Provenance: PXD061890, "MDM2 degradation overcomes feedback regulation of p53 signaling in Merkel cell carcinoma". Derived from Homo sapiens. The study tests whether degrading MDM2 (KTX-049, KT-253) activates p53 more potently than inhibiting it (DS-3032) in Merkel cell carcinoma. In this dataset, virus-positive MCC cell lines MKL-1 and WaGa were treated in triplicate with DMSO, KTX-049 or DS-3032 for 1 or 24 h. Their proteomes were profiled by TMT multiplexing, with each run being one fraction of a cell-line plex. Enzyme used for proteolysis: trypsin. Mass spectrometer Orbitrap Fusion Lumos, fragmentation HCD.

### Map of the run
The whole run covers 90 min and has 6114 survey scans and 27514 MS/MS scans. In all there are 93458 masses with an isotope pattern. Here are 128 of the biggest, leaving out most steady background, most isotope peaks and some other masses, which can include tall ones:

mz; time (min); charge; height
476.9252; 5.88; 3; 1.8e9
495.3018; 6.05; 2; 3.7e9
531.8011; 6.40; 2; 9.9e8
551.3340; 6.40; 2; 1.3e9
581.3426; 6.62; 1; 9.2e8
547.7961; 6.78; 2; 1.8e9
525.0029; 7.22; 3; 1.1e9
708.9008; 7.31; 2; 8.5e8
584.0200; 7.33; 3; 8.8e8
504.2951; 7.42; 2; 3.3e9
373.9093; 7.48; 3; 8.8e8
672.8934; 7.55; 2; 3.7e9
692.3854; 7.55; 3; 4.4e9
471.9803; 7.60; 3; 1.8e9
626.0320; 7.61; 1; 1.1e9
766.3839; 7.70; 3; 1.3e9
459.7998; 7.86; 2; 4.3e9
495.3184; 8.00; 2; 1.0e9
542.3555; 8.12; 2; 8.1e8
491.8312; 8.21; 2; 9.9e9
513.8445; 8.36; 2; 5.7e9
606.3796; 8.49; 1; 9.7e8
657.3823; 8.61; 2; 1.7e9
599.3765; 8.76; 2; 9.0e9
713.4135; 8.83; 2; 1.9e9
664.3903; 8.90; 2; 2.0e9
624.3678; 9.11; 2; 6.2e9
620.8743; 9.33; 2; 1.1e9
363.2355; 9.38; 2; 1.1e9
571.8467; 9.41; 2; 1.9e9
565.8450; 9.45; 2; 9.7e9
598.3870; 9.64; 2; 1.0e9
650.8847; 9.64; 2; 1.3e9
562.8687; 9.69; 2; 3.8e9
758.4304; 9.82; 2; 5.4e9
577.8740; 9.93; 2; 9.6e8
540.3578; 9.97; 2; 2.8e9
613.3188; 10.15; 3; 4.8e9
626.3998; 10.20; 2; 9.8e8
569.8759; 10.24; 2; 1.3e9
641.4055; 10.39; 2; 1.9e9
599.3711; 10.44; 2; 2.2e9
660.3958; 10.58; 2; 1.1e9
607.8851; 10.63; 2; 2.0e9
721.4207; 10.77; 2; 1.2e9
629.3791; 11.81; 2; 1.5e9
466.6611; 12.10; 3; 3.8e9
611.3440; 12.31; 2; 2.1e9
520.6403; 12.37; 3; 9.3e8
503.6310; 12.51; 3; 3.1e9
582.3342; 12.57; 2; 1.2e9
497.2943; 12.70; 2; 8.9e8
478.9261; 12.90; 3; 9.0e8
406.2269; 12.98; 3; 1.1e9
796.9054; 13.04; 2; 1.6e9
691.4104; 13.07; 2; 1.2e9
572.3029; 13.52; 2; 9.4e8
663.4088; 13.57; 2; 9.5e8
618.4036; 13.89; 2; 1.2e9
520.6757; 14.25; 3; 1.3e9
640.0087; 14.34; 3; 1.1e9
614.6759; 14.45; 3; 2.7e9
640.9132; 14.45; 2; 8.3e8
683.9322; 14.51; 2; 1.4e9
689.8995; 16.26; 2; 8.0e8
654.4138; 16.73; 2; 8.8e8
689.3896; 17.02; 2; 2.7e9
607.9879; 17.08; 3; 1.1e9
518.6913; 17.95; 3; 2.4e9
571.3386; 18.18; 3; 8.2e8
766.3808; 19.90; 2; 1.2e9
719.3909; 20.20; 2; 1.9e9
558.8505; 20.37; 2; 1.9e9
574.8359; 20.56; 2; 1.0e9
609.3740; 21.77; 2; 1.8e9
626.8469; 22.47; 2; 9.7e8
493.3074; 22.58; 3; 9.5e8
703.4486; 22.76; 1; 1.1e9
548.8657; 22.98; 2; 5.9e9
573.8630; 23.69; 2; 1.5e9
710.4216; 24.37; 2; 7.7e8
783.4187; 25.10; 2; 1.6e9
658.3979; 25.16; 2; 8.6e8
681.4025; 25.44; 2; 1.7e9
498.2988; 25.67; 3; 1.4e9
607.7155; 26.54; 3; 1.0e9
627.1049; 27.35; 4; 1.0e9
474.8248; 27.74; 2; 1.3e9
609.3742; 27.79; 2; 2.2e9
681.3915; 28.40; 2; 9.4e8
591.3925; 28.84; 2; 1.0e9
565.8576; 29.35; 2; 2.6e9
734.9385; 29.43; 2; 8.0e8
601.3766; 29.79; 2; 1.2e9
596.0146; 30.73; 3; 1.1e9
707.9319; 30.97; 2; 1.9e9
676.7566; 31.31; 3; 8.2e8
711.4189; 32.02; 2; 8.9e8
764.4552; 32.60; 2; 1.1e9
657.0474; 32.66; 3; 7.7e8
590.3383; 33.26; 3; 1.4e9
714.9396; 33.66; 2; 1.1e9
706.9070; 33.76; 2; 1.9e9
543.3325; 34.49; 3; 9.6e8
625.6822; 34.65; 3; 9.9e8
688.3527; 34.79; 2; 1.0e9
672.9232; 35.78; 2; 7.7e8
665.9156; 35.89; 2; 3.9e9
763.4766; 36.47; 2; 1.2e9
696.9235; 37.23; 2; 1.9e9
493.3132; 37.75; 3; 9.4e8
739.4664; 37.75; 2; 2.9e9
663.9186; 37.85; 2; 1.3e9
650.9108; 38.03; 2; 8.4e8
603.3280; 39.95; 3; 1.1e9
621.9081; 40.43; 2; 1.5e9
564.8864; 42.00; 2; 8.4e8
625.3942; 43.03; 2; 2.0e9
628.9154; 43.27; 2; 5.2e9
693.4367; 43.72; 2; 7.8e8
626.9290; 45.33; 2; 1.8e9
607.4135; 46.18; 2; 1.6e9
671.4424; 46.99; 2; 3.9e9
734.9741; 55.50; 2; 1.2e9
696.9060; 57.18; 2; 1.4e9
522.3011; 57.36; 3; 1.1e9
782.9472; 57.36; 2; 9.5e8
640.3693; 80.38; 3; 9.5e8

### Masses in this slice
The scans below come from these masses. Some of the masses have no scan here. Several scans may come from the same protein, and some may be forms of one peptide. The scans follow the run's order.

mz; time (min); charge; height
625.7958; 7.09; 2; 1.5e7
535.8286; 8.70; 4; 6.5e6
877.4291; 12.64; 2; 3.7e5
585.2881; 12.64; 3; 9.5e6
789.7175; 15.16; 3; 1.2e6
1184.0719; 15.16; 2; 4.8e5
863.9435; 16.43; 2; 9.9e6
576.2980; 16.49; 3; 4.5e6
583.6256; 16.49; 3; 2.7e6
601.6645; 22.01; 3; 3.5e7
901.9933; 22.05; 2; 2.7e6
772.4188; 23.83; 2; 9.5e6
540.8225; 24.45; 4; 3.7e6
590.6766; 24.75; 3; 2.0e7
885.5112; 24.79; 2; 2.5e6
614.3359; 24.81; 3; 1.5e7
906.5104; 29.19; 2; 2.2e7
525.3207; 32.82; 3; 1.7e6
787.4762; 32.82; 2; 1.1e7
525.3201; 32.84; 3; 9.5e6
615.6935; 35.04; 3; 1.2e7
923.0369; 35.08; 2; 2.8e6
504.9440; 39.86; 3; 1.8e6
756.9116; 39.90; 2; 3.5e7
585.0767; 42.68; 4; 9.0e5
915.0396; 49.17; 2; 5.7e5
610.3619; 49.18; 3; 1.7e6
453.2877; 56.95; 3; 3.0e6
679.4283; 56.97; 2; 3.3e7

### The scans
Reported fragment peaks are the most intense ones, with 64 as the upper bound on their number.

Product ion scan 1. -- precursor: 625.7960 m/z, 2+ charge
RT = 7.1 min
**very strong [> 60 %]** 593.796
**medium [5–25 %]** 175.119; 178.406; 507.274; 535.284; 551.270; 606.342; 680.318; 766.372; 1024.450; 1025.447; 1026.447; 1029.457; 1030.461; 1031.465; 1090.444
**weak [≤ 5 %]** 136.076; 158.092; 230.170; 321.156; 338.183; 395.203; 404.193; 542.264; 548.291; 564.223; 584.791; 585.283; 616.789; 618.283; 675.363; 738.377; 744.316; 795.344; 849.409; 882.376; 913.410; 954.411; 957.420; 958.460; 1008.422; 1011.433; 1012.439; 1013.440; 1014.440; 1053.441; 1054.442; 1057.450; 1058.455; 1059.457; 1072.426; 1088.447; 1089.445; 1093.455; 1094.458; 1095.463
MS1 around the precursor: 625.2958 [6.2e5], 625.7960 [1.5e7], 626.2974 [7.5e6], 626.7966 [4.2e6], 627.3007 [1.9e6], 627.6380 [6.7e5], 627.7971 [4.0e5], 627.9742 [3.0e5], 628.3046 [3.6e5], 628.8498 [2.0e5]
Ions assigned:
175.119  y1 +R
338.183  y2 +Y
744.316  y5 +VC[Carbamidomethyl]M[Oxidation]
507.274  b2 +[TMTpro]-SD
606.342  b3 +V
766.372  b4 +C[Carbamidomethyl]
913.410  b5 +M[Oxidation]
158.092  y1-NH3
321.156  y2-NH3
680.318  y5-CH4SO
795.344  y6-CH4SO
849.409  b5-CH4SO
1058.455  b6-H2O
738.377  a4
593.796  precursor-CH4SO²⁺
616.789  precursor-H2O²⁺
136.076  Imm-Y
Matches:
- [TMTpro]-SDVC[Carbamidomethyl]M[Oxidation]YR (0.90)

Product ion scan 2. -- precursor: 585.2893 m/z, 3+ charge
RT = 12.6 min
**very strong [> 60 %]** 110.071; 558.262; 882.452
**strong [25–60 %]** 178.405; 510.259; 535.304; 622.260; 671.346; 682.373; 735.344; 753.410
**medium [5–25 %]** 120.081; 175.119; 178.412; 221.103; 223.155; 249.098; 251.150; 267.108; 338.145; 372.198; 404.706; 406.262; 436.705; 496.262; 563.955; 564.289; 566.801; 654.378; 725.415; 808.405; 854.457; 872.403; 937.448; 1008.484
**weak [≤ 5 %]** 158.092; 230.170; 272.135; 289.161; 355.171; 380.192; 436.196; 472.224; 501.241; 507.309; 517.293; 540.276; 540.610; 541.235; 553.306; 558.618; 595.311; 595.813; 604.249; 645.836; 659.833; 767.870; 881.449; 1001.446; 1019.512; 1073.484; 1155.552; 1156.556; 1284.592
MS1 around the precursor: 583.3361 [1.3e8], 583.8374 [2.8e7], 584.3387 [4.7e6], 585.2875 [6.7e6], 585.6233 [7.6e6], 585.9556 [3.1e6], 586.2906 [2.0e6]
Ions assigned:
175.119  y1 +R
289.161  y2 +N
436.196  y3 +M[Oxidation]
622.260  y5 +GE
735.344  y6 +L
872.403  y7 +H
436.705  y7²⁺
1001.446  y8 +E
406.262  b1 +[TMTpro]-T
535.304  b2 +E
682.373  b3 +F
753.410  b4 +A
882.452  b5 +E
1019.512  b6 +H
510.259  b6²⁺
566.801  b7²⁺ +L
595.311  b8²⁺ +G
659.833  b9²⁺ +E
158.092  y1-NH3
272.135  y2-NH3
372.198  y3-CH4SO
501.241  y4-CH4SO
558.262  y5-CH4SO
604.249  y5-H2O
671.346  y6-CH4SO
808.405  y7-CH4SO
404.706  y7-CH4SO²⁺
937.448  y8-CH4SO
1008.484  y9-CH4SO
1155.552  y10-CH4SO
1284.592  y11-CH4SO
517.293  b2-H2O
507.309  a2
654.378  a3
725.415  a4
854.457  a5
563.955  precursor-CH4SO³⁺
223.155  int(HL-CO)
249.098  int(EH-H2O)
251.150  int(HL)
267.108  int(EH)
338.145  int(AEH)
380.192  int(EHL)
110.071  Imm-H
120.081  Imm-F
564.289  precursor-CH4SO³⁺+i
595.813  b8²⁺+i
Matches:
- [TMTpro]-TEFAEHLGEM[Oxidation]NR (0.99)

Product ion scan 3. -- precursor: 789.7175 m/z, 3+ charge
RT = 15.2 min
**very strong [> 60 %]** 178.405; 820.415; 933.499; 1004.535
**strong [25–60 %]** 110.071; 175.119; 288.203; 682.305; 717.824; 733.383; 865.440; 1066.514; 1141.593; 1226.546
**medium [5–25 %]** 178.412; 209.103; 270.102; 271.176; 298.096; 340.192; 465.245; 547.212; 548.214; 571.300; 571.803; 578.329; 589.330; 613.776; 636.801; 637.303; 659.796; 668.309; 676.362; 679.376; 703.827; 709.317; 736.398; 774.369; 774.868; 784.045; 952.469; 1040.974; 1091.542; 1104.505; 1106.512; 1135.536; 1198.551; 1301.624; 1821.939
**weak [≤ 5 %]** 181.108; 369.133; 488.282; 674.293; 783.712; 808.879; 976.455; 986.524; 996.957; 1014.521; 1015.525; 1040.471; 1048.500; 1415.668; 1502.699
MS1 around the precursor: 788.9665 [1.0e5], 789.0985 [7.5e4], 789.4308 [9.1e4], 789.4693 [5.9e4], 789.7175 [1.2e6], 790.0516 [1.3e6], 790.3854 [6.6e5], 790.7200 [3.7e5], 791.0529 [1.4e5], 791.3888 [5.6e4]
Ions assigned:
175.119  y1 +R
288.203  y2 +L
488.282  y4 +AE
589.330  y5 +T
676.362  y6 +S
733.383  y7 +G
820.415  y8 +S
933.499  y9 +L
1004.535  y10 +A
1141.593  y11 +H
571.300  y11²⁺
1301.624  y12 +C[Carbamidomethyl]
1415.668  y13 +N
1502.699  y14 +S
465.245  b1 +[TMTpro]-C[Carbamidomethyl]
578.329  b2 +L
679.376  b3 +T
736.398  b4 +G
865.440  b5 +E
952.469  b6 +S
1066.514  b7 +N
1226.546  b8 +C[Carbamidomethyl]
682.305  b9²⁺ +H
717.824  b10²⁺ +A
774.369  b11²⁺ +L
1040.471  b17²⁺
271.176  y2-NH3
986.524  y10-H2O
1048.500  b7-H2O
709.317  b10-NH3²⁺
808.879  b12-H2O²⁺
1198.551  a8
783.712  precursor-H2O³⁺
784.045  precursor-NH3³⁺
181.108  int(HA-CO)
209.103  int(HA)
270.102  int(C[Carbamidomethyl]H-CO)
298.096  int(C[Carbamidomethyl]H)
369.133  int(C[Carbamidomethyl]HA)
110.071  Imm-H
571.803  y11²⁺+i
774.868  b11²⁺+i
1040.974  b17²⁺+i
Matches:
- [TMTpro]-C[Carbamidomethyl]LTGESNC[Carbamidomethyl]HALSGSTAELR (0.99)

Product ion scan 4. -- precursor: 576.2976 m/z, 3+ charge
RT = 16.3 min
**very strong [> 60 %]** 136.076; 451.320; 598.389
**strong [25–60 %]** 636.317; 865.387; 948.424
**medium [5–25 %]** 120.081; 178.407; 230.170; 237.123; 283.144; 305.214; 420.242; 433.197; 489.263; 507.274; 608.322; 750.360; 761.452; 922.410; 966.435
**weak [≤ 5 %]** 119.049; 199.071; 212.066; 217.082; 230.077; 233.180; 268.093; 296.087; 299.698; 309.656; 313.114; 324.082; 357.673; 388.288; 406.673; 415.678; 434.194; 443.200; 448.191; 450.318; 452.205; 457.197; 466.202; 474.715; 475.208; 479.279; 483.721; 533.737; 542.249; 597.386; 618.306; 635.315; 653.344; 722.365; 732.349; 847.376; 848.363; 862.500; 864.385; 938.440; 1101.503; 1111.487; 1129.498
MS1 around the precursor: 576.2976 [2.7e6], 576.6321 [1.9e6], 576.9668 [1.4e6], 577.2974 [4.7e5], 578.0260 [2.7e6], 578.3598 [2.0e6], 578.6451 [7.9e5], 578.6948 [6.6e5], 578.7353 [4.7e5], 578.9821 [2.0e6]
Ions assigned:
451.320  y1 +K[TMTpro]
598.389  y2 +F
299.698  y2²⁺
761.452  y3 +Y
862.500  y4 +T
489.263  y5²⁺ +D
420.242  b1 +[TMTpro]-D
507.274  b2 +S
636.317  b3 +E
750.360  b4 +N
865.387  b5 +D
966.435  b6 +T
1129.498  b7 +Y
618.306  b3-H2O
732.349  b4-H2O
847.376  b5-H2O
848.363  b5-NH3
948.424  b6-H2O
1111.487  b7-H2O
479.279  a2
608.322  a3
722.365  a4
938.440  a6
1101.503  a7
199.071  int(SE-H2O)
217.082  int(SE)
230.077  int(ND)
120.081  Imm-F
136.076  Imm-Y
305.214  intact tag
Matches:
- [TMTpro]-DSENDTYFK[TMTpro] (0.99)

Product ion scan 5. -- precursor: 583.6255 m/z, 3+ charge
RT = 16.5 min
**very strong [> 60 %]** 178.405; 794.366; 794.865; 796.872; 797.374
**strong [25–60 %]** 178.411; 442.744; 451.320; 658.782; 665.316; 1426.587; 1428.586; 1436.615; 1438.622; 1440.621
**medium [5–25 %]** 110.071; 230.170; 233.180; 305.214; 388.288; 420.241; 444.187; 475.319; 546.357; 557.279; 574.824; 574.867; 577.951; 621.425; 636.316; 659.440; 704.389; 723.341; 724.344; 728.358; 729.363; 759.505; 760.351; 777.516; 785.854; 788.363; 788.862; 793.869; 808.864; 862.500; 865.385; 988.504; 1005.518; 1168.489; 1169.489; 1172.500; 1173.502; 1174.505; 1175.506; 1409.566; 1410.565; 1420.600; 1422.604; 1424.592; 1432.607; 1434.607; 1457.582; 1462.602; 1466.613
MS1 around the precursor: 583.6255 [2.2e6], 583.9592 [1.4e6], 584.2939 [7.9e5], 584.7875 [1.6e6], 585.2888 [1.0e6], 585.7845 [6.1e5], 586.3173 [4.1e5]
Ions assigned:
451.320  y1 +K[TMTpro]
862.500  y4 +TYF
557.279  y6²⁺ +ND[Cation:Na]
665.316  y8²⁺ +SE
420.241  b1 +[TMTpro]-D
636.316  b3 +SE
577.951  precursor-NH3³⁺
305.214  intact tag
Matches:
- [TMTpro]-DSENDTYFK[TMTpro] with a sodium ion in place of a proton (+21.982 Da); the site is not settled (0.25)

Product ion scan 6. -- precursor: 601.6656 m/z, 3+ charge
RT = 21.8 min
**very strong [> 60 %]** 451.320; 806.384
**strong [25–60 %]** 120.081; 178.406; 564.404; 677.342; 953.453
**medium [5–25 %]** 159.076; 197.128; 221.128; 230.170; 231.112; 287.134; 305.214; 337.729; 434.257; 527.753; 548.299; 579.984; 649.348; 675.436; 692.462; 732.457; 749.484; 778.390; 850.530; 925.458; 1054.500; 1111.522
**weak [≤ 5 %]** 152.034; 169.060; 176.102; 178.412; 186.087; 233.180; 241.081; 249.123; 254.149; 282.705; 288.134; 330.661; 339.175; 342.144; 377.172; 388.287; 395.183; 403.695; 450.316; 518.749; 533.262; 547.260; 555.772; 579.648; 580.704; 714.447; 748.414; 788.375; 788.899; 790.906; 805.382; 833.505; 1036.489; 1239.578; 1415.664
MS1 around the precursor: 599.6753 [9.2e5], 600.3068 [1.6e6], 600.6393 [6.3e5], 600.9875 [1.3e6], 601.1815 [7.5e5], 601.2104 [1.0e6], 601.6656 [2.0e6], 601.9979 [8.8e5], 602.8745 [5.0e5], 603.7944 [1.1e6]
Ions assigned:
451.320  y1 +K[TMTpro]
564.404  y2 +L
282.705  y2²⁺
692.462  y3 +Q
749.484  y4 +G
850.530  y5 +T
434.257  b1 +[TMTpro]-E
548.299  b2 +N
677.342  b3 +E
806.384  b4 +E
953.453  b5 +F
1054.500  b6 +T
1111.522  b7 +G
1239.578  b8 +Q
675.436  y3-NH3
732.457  y4-NH3
833.505  y5-NH3
788.375  b4-H2O
1036.489  b6-H2O
649.348  a3
778.390  a4
925.458  a5
159.076  int(TG)
186.087  int(GQ)
221.128  int(FT-CO)
231.112  int(FT-H2O)
249.123  int(FT)
287.134  int(TGQ)
120.081  Imm-F
305.214  intact tag
Matches:
- [TMTpro]-ENEEFTGQLK[TMTpro] (0.99)

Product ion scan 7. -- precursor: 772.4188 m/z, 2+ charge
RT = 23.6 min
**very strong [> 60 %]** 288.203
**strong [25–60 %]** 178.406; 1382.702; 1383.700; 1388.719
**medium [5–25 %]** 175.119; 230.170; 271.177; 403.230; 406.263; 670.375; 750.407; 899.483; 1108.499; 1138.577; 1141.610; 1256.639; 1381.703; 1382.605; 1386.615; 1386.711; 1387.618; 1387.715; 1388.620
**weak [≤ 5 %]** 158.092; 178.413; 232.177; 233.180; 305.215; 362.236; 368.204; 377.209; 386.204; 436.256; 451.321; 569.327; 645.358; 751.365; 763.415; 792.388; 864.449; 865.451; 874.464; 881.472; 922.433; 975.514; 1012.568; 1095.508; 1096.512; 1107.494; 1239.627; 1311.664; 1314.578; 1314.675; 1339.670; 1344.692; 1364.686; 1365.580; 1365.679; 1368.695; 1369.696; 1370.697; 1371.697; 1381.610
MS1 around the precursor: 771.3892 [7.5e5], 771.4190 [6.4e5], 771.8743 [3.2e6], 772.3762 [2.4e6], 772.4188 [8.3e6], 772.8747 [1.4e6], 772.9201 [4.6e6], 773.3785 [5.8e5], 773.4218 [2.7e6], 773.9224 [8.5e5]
Ions assigned:
175.119  y1 +R
288.203  y2 +L
403.230  y3 +D
645.358  y5 +LE
874.464  y7 +TQ
975.514  y8 +T
1138.577  y9 +Y
406.263  b1 +[TMTpro]-T
569.327  b2 +Y
670.375  b3 +T
899.483  b5 +TQ
1012.568  b6 +L
1141.610  b7 +E
1256.639  b8 +D
158.092  y1-NH3
271.177  y2-NH3
386.204  y3-NH3
881.472  b5-H2O
763.415  precursor-H2O²⁺
305.215  intact tag
Matches:
- [TMTpro]-TYTTQLEDLR (0.99)
Likely interfering peptide: [TMTpro]-MGEEIC[Carbamidomethyl]AC[Carbamidomethyl]IR (2+), giving b4 751.365, y6 792.388, b5 864.449, y9 1107.494

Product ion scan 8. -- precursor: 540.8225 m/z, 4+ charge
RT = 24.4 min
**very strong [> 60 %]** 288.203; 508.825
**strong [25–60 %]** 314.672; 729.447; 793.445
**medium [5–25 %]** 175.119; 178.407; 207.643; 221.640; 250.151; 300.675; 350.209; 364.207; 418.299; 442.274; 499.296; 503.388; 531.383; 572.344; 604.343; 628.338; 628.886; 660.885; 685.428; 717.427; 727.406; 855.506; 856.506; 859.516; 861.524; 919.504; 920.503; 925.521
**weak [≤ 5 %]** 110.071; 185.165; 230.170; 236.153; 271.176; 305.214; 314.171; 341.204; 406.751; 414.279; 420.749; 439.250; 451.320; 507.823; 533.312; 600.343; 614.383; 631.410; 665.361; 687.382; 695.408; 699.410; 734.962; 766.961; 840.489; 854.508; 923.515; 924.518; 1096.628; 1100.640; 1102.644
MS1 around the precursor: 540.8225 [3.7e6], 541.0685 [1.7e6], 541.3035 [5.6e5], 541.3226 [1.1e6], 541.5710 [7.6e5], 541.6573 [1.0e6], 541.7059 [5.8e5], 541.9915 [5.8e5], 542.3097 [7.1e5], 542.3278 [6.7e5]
Ions assigned:
451.320  y1 +K[TMTpro]
695.408  y3 +PM[Oxidation]
604.343  y7²⁺
660.885  y8²⁺ +L
717.427  y9²⁺ +I
766.961  y10²⁺ +V
442.274  b1 +[TMTpro]-H
221.640  b1²⁺
499.296  b2 +G
250.151  b2²⁺
628.338  b3 +E
314.672  b3²⁺
727.406  b4 +V
364.207  b4²⁺
840.489  b5 +I
420.749  b5²⁺
631.410  y3-CH4SO
572.344  y7-CH4SO²⁺
628.886  y8-CH4SO²⁺
685.428  y9-CH4SO²⁺
734.962  y10-CH4SO²⁺
414.279  a1
600.343  a3
699.410  a4
110.071  Imm-H
305.214  intact tag
Matches:
- [TMTpro]-HGEVILENIRPM[Oxidation]K[TMTpro] (0.90)

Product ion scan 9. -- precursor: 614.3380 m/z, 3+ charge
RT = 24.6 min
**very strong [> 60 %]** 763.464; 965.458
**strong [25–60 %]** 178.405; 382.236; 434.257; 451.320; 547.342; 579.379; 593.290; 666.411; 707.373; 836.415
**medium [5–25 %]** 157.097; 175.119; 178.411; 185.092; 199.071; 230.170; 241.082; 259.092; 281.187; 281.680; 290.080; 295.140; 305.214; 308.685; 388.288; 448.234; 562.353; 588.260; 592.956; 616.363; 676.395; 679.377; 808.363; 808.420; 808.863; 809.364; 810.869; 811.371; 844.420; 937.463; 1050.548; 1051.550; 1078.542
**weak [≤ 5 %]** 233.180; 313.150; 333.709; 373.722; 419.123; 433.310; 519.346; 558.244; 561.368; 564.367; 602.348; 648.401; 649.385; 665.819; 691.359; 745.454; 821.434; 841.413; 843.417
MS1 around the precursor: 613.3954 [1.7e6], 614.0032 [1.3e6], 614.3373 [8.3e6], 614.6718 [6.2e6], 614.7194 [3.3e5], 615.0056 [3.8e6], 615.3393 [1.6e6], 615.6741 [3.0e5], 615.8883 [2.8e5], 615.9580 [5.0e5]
Ions assigned:
451.320  y1 +K[TMTpro]
579.379  y2 +Q
666.411  y3 +S
333.709  y3²⁺
763.464  y4 +P
382.236  y4²⁺
434.257  b1 +[TMTpro]-E
547.342  b2 +L
707.373  b3 +C[Carbamidomethyl]
836.415  b4 +E
965.458  b5 +E
1078.542  b6 +L
433.310  y1-H2O
561.368  y2-H2O
562.353  y2-NH3
281.680  y2-NH3²⁺
648.401  y3-H2O
649.385  y3-NH3
745.454  y4-H2O
373.722  y4-NH3²⁺
519.346  a2
679.377  a3
808.420  a4
937.463  a5
1050.548  a6
157.097  int(PS-CO)
185.092  int(PS)
241.082  int(EE-H2O)
259.092  int(EE)
290.080  int(C[Carbamidomethyl]E)
295.140  int(PSQ-H2O)
313.150  int(PSQ)
419.123  int(C[Carbamidomethyl]EE)
305.214  intact tag
1051.550  a6+i
Matches:
- [TMTpro]-ELC[Carbamidomethyl]EELPSQK[TMTpro] (0.99)

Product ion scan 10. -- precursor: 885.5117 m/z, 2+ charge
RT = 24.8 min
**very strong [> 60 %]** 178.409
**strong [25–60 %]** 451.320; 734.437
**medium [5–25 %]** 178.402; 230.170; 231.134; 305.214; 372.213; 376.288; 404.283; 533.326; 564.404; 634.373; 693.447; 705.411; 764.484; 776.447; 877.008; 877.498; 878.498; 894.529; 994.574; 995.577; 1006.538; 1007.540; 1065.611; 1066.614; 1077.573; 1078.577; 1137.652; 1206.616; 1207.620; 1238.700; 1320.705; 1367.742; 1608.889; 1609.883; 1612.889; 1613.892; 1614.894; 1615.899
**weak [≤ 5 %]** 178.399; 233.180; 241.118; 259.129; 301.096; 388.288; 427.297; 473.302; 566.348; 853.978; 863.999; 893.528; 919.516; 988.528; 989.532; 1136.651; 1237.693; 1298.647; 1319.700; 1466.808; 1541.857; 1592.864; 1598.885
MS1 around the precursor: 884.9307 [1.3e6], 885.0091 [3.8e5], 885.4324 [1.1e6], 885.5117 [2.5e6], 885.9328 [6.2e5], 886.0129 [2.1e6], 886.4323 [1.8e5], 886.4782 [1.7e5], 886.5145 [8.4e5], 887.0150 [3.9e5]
Ions assigned:
451.320  y1 +K[TMTpro]
564.404  y2 +L
693.447  y3 +E
764.484  y4 +A
893.528  y5 +E
994.574  y6 +T
1065.611  y7 +A
1136.651  y8 +A
1237.693  y9 +T
404.283  b1 +[TMTpro]-V
533.326  b2 +E
634.373  b3 +T
705.411  b4 +A
776.447  b5 +A
877.498  b6 +T
1006.538  b7 +E
1077.573  b8 +A
1206.616  b9 +E
1319.700  b10 +L
988.528  b7-H2O
376.288  a1
305.214  intact tag
1007.540  b7+i
Matches:
- [TMTpro]-VETAATEAELK[TMTpro] (0.99)

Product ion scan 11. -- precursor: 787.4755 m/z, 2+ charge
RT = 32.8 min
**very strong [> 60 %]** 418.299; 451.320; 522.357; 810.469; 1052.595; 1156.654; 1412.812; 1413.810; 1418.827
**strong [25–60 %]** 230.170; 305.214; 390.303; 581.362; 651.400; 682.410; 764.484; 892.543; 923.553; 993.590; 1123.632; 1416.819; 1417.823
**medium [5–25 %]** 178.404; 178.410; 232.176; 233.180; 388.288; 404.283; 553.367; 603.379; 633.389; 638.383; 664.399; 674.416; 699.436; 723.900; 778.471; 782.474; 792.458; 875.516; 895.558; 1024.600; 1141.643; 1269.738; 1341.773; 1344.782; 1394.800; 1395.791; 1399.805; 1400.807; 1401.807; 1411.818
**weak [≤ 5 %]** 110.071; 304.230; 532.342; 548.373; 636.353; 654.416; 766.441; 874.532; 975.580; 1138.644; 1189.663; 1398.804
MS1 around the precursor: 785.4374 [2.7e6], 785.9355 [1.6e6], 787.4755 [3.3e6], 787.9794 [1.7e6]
Ions assigned:
451.320  y1 +K[TMTpro]
522.357  y2 +A
651.400  y3 +E
764.484  y4 +L
892.543  y5 +Q
993.590  y6 +T
1156.654  y7 +Y
418.299  b1 +[TMTpro]-L
581.362  b2 +Y
682.410  b3 +T
810.469  b4 +Q
923.553  b5 +L
1052.595  b6 +E
1123.632  b7 +A
633.389  y3-H2O
874.532  y5-H2O
875.516  y5-NH3
975.580  y6-H2O
1138.644  y7-H2O
664.399  b3-H2O
792.458  b4-H2O
390.303  a1
553.367  a2
654.416  a3
782.474  a4
895.558  a5
1024.600  a6
778.471  precursor-H2O²⁺
305.214  intact tag
Matches:
- [TMTpro]-LYTQLEAK[TMTpro] (0.99)

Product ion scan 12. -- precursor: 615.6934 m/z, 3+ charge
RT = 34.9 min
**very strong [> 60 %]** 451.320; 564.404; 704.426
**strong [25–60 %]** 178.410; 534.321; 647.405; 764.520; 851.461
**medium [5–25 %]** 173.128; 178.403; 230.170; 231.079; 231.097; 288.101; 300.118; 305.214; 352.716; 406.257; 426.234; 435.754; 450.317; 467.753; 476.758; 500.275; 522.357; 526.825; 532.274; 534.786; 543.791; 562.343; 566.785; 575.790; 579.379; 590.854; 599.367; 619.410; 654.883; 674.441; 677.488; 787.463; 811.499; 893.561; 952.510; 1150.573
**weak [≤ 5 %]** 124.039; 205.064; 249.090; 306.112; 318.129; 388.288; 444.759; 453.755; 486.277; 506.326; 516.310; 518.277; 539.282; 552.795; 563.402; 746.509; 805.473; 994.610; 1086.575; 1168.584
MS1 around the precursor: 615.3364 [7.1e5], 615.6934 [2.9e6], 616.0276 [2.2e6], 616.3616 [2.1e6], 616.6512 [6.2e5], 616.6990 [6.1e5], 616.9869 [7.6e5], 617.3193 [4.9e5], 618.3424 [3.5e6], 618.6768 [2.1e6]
Ions assigned:
451.320  y1 +K[TMTpro]
564.404  y2 +L
677.488  y3 +L
764.520  y4 +S
893.561  y5 +E
994.610  y6 +T
534.321  b2 +[TMTpro]-TQ
647.405  b3 +I
704.426  b4 +G
851.461  b5 +M[Oxidation]
952.510  b6 +T
1168.584  b8 +ES
746.509  y4-H2O
516.310  b2-H2O
787.463  b5-CH4SO
1150.573  b8-H2O
506.326  a2
619.410  a3
205.064  int(GM[Oxidation])
231.079  int(M[Oxidation]T-H2O)
231.097  int(TE)
249.090  int(M[Oxidation]T)
288.101  int(GM[Oxidation]T-H2O)
300.118  int(TES-H2O)
306.112  int(GM[Oxidation]T)
318.129  int(TES)
305.214  intact tag
Matches:
- [TMTpro]-TQIGM[Oxidation]TESLLK[TMTpro] (0.99)

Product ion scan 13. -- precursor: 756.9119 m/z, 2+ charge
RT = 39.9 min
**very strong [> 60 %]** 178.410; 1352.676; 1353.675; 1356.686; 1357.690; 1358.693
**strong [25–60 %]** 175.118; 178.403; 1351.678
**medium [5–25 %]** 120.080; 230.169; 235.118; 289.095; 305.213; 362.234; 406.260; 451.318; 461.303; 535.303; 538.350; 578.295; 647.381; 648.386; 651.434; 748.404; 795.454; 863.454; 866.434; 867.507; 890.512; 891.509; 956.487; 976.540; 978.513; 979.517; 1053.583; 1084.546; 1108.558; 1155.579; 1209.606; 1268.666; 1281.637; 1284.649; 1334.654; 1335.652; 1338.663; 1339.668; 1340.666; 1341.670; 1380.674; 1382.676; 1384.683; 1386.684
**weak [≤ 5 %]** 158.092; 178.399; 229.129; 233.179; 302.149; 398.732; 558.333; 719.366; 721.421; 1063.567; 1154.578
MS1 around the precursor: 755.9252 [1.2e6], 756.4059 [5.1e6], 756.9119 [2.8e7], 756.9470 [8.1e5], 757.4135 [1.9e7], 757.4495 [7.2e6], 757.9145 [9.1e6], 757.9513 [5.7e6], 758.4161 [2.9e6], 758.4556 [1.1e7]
Ions assigned:
175.118  y1 +R
558.333  y5
978.513  y8 +LFC[Carbamidomethyl]
406.260  b1 +[TMTpro]-T
535.303  b2 +E
648.386  b3 +L
795.454  b4 +F
1154.578  b7 +C[Carbamidomethyl]QA
158.092  y1-NH3
229.129  y2-NH3
120.080  Imm-F
305.213  intact tag
Matches:
- [TMTpro]-TELFC[Carbamidomethyl]QALAR (0.90)
Likely interfering peptide: [TMTpro]-GVWSELSK[TMTpro] (2+), giving y1 451.318, b2 461.303, y2 538.350, b3 647.381, y3 651.434, b5 863.454, y5 867.507, b6 976.540, y6 1053.583, b7 1063.567

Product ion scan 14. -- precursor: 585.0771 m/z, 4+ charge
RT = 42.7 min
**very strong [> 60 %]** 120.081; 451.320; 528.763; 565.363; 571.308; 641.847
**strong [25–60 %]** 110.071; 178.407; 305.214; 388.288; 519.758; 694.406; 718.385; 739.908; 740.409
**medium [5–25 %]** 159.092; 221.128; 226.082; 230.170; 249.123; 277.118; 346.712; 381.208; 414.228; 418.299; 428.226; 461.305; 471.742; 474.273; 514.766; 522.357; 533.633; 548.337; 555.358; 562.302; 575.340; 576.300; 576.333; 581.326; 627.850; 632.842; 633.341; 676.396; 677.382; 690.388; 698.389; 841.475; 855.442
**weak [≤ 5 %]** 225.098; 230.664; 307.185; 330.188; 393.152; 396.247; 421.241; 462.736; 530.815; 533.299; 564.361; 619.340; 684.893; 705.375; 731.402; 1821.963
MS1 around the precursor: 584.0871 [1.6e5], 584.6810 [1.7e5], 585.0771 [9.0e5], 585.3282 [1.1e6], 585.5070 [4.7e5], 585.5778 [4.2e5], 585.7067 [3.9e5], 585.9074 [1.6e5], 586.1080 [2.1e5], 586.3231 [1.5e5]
Ions assigned:
451.320  y1 +K[TMTpro]
565.363  y2 +N
694.406  y3 +E
841.475  y4 +F
421.241  y4²⁺
581.326  b2 +[TMTpro]-FE
718.385  b3 +H
855.442  b4 +H
428.226  b4²⁺
471.742  b5²⁺ +S
528.763  b6²⁺ +N
641.847  b8²⁺ +IL
698.389  b9²⁺ +L
548.337  y2-NH3
676.396  y3-H2O
677.382  y3-NH3
576.333  y7-NH3²⁺
462.736  b5-H2O²⁺
519.758  b6-H2O²⁺
576.300  b7-H2O²⁺
632.842  b8-H2O²⁺
739.908  b10-H2O²⁺
690.388  a3
221.128  int(TF-CO)
225.098  int(HS)
249.123  int(TF)
277.118  int(FE)
110.071  Imm-H
120.081  Imm-F
305.214  intact tag
633.341  b8-H2O²⁺+i
740.409  b10-H2O²⁺+i
Matches:
- [TMTpro]-FEHHSNILLTFENK[TMTpro] (0.99)

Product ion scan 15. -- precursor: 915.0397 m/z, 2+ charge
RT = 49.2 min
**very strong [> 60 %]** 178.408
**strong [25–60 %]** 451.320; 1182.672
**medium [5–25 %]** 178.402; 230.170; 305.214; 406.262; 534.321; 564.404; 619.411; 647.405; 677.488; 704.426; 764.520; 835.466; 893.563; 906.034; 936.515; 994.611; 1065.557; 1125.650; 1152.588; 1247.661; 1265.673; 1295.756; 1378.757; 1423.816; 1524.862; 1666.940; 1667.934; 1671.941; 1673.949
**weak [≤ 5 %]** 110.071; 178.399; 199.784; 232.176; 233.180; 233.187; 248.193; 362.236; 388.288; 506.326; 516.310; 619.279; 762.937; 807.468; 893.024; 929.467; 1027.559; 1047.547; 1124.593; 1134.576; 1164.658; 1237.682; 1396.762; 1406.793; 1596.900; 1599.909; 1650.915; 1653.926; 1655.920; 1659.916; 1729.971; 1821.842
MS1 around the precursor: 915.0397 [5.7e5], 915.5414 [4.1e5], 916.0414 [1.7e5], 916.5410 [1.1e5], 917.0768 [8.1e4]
Relative to scan 12, the neutral mass is about 15.99 Da lighter. Shared peaks include that scan's b3, b4, y1, y2, y3, y4, y5 and y6. Moved by the same mass: scan 12's b5 to 835.466, b6 to 936.515, b8 to 1152.588.
Ions assigned:
451.320  y1 +K[TMTpro]
564.404  y2 +L
677.488  y3 +L
764.520  y4 +S
893.563  y5 +E
994.611  y6 +T
1125.650  y7 +M
1182.672  y8 +G
1295.756  y9 +I
1423.816  y10 +Q
406.262  b1 +[TMTpro]-T
534.321  b2 +Q
647.405  b3 +I
704.426  b4 +G
835.466  b5 +M
936.515  b6 +T
1065.557  b7 +E
1152.588  b8 +S
1265.673  b9 +L
1378.757  b10 +L
1164.658  y8-H2O
1406.793  y10-NH3
516.310  b2-H2O
1047.547  b7-H2O
1134.576  b8-H2O
1247.661  b9-H2O
506.326  a2
619.411  a3
807.468  a5
1124.593  a8
1237.682  a9
906.034  precursor-H2O²⁺
305.214  intact tag
Matches:
- [TMTpro]-TQIGMTESLLK[TMTpro] (0.99)

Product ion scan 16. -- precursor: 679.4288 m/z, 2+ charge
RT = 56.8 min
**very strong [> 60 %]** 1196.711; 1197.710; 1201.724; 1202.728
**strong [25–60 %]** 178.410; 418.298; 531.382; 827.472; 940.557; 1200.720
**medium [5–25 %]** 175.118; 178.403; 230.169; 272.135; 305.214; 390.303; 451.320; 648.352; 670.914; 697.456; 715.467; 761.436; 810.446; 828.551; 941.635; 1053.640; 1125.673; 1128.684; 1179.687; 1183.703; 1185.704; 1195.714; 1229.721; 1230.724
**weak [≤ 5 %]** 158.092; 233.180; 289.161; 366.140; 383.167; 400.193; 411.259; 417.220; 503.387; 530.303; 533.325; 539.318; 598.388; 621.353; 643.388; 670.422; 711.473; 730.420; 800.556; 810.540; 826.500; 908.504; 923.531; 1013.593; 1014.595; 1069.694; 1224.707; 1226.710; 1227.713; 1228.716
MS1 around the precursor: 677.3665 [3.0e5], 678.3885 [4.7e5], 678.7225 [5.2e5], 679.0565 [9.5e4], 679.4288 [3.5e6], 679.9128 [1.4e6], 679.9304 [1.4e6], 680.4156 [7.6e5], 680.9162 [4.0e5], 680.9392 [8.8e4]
Ions assigned:
175.118  y1 +R
289.161  y2 +N
417.220  y3 +Q
530.303  y4 +L
643.388  y5 +L
730.420  y6 +S
827.472  y7 +P
940.557  y8 +L
418.298  b1 +[TMTpro]-I
531.382  b2 +L
715.467  b4 +PS
828.551  b5 +L
941.635  b6 +L
1069.694  b7 +Q
158.092  y1-NH3
272.135  y2-NH3
400.193  y3-NH3
810.446  y7-NH3
923.531  y8-NH3
697.456  b4-H2O
810.540  b5-H2O
390.303  a1
503.387  a2
800.556  a5
670.422  precursor-H2O²⁺
670.914  precursor-NH3²⁺
411.259  int(LPSL)
539.318  int(PSLLQ)
305.214  intact tag
Matches:
- [TMTpro]-ILPSLLQNR (0.99)

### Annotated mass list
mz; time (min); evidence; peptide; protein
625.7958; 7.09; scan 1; [TMTpro]-SDVC[Carbamidomethyl]M[Oxidation]YR; SYNE2
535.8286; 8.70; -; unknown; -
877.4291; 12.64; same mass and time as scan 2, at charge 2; [TMTpro]-TEFAEHLGEM[Oxidation]NR; SYNE2
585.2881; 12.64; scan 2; [TMTpro]-TEFAEHLGEM[Oxidation]NR; SYNE2
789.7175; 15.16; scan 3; [TMTpro]-C[Carbamidomethyl]LTGESNC[Carbamidomethyl]HALSGSTAELR; SYNE2
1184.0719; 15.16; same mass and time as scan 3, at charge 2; [TMTpro]-C[Carbamidomethyl]LTGESNC[Carbamidomethyl]HALSGSTAELR; SYNE2
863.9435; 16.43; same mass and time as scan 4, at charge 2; [TMTpro]-DSENDTYFK[TMTpro]; SYNE2
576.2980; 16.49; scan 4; [TMTpro]-DSENDTYFK[TMTpro]; SYNE2
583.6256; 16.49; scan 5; [TMTpro]-DSENDTYFK[TMTpro] with a sodium ion in place of a proton (+21.982 Da); the site is not settled (only a guess); SYNE2, if the peptide is right
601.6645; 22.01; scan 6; [TMTpro]-ENEEFTGQLK[TMTpro]; SYNE2
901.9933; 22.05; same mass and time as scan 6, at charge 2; [TMTpro]-ENEEFTGQLK[TMTpro]; SYNE2
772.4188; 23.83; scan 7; [TMTpro]-TYTTQLEDLR; SYNE2
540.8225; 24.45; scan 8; [TMTpro]-HGEVILENIRPM[Oxidation]K[TMTpro]; SYNE2
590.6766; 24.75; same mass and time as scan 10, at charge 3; [TMTpro]-VETAATEAELK[TMTpro]; SYNE2
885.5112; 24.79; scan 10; [TMTpro]-VETAATEAELK[TMTpro]; SYNE2
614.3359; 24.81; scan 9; [TMTpro]-ELC[Carbamidomethyl]EELPSQK[TMTpro]; SYNE2
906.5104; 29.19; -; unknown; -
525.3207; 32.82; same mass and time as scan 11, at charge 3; [TMTpro]-LYTQLEAK[TMTpro]; SYNE2
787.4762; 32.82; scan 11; [TMTpro]-LYTQLEAK[TMTpro]; SYNE2
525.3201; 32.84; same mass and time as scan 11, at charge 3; [TMTpro]-LYTQLEAK[TMTpro]; SYNE2
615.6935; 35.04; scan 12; [TMTpro]-TQIGM[Oxidation]TESLLK[TMTpro]; SYNE2
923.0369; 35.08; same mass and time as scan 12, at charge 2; [TMTpro]-TQIGM[Oxidation]TESLLK[TMTpro]; SYNE2
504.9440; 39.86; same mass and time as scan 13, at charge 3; [TMTpro]-TELFC[Carbamidomethyl]QALAR; SYNE2
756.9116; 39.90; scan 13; [TMTpro]-TELFC[Carbamidomethyl]QALAR; SYNE2
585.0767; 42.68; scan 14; [TMTpro]-FEHHSNILLTFENK[TMTpro]; SYNE2
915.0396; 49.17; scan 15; [TMTpro]-TQIGMTESLLK[TMTpro]; SYNE2
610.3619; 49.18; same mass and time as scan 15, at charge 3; [TMTpro]-TQIGMTESLLK[TMTpro]; SYNE2
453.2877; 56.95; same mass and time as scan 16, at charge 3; [TMTpro]-ILPSLLQNR; SYNE2
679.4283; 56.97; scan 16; [TMTpro]-ILPSLLQNR; SYNE2

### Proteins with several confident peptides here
- Scans 1, 2, 3, 4, 6, 7, 8, 9, 10, 11, 12, 13, 14, 15 and 16: 14 peptides of Nesprin-2 (SYNE2, Q8WXH0). These scans cover residues 319-327, 437-450, 565-571, 725-734, 1001-1010, 1733-1751, 1759-1769, 1976-1985, 2461-2468, 2861-2871, 3929-3941, 4500-4509, 4800-4808 and 5138-5149 of its 6885 residues. Scan 5 may belong here too.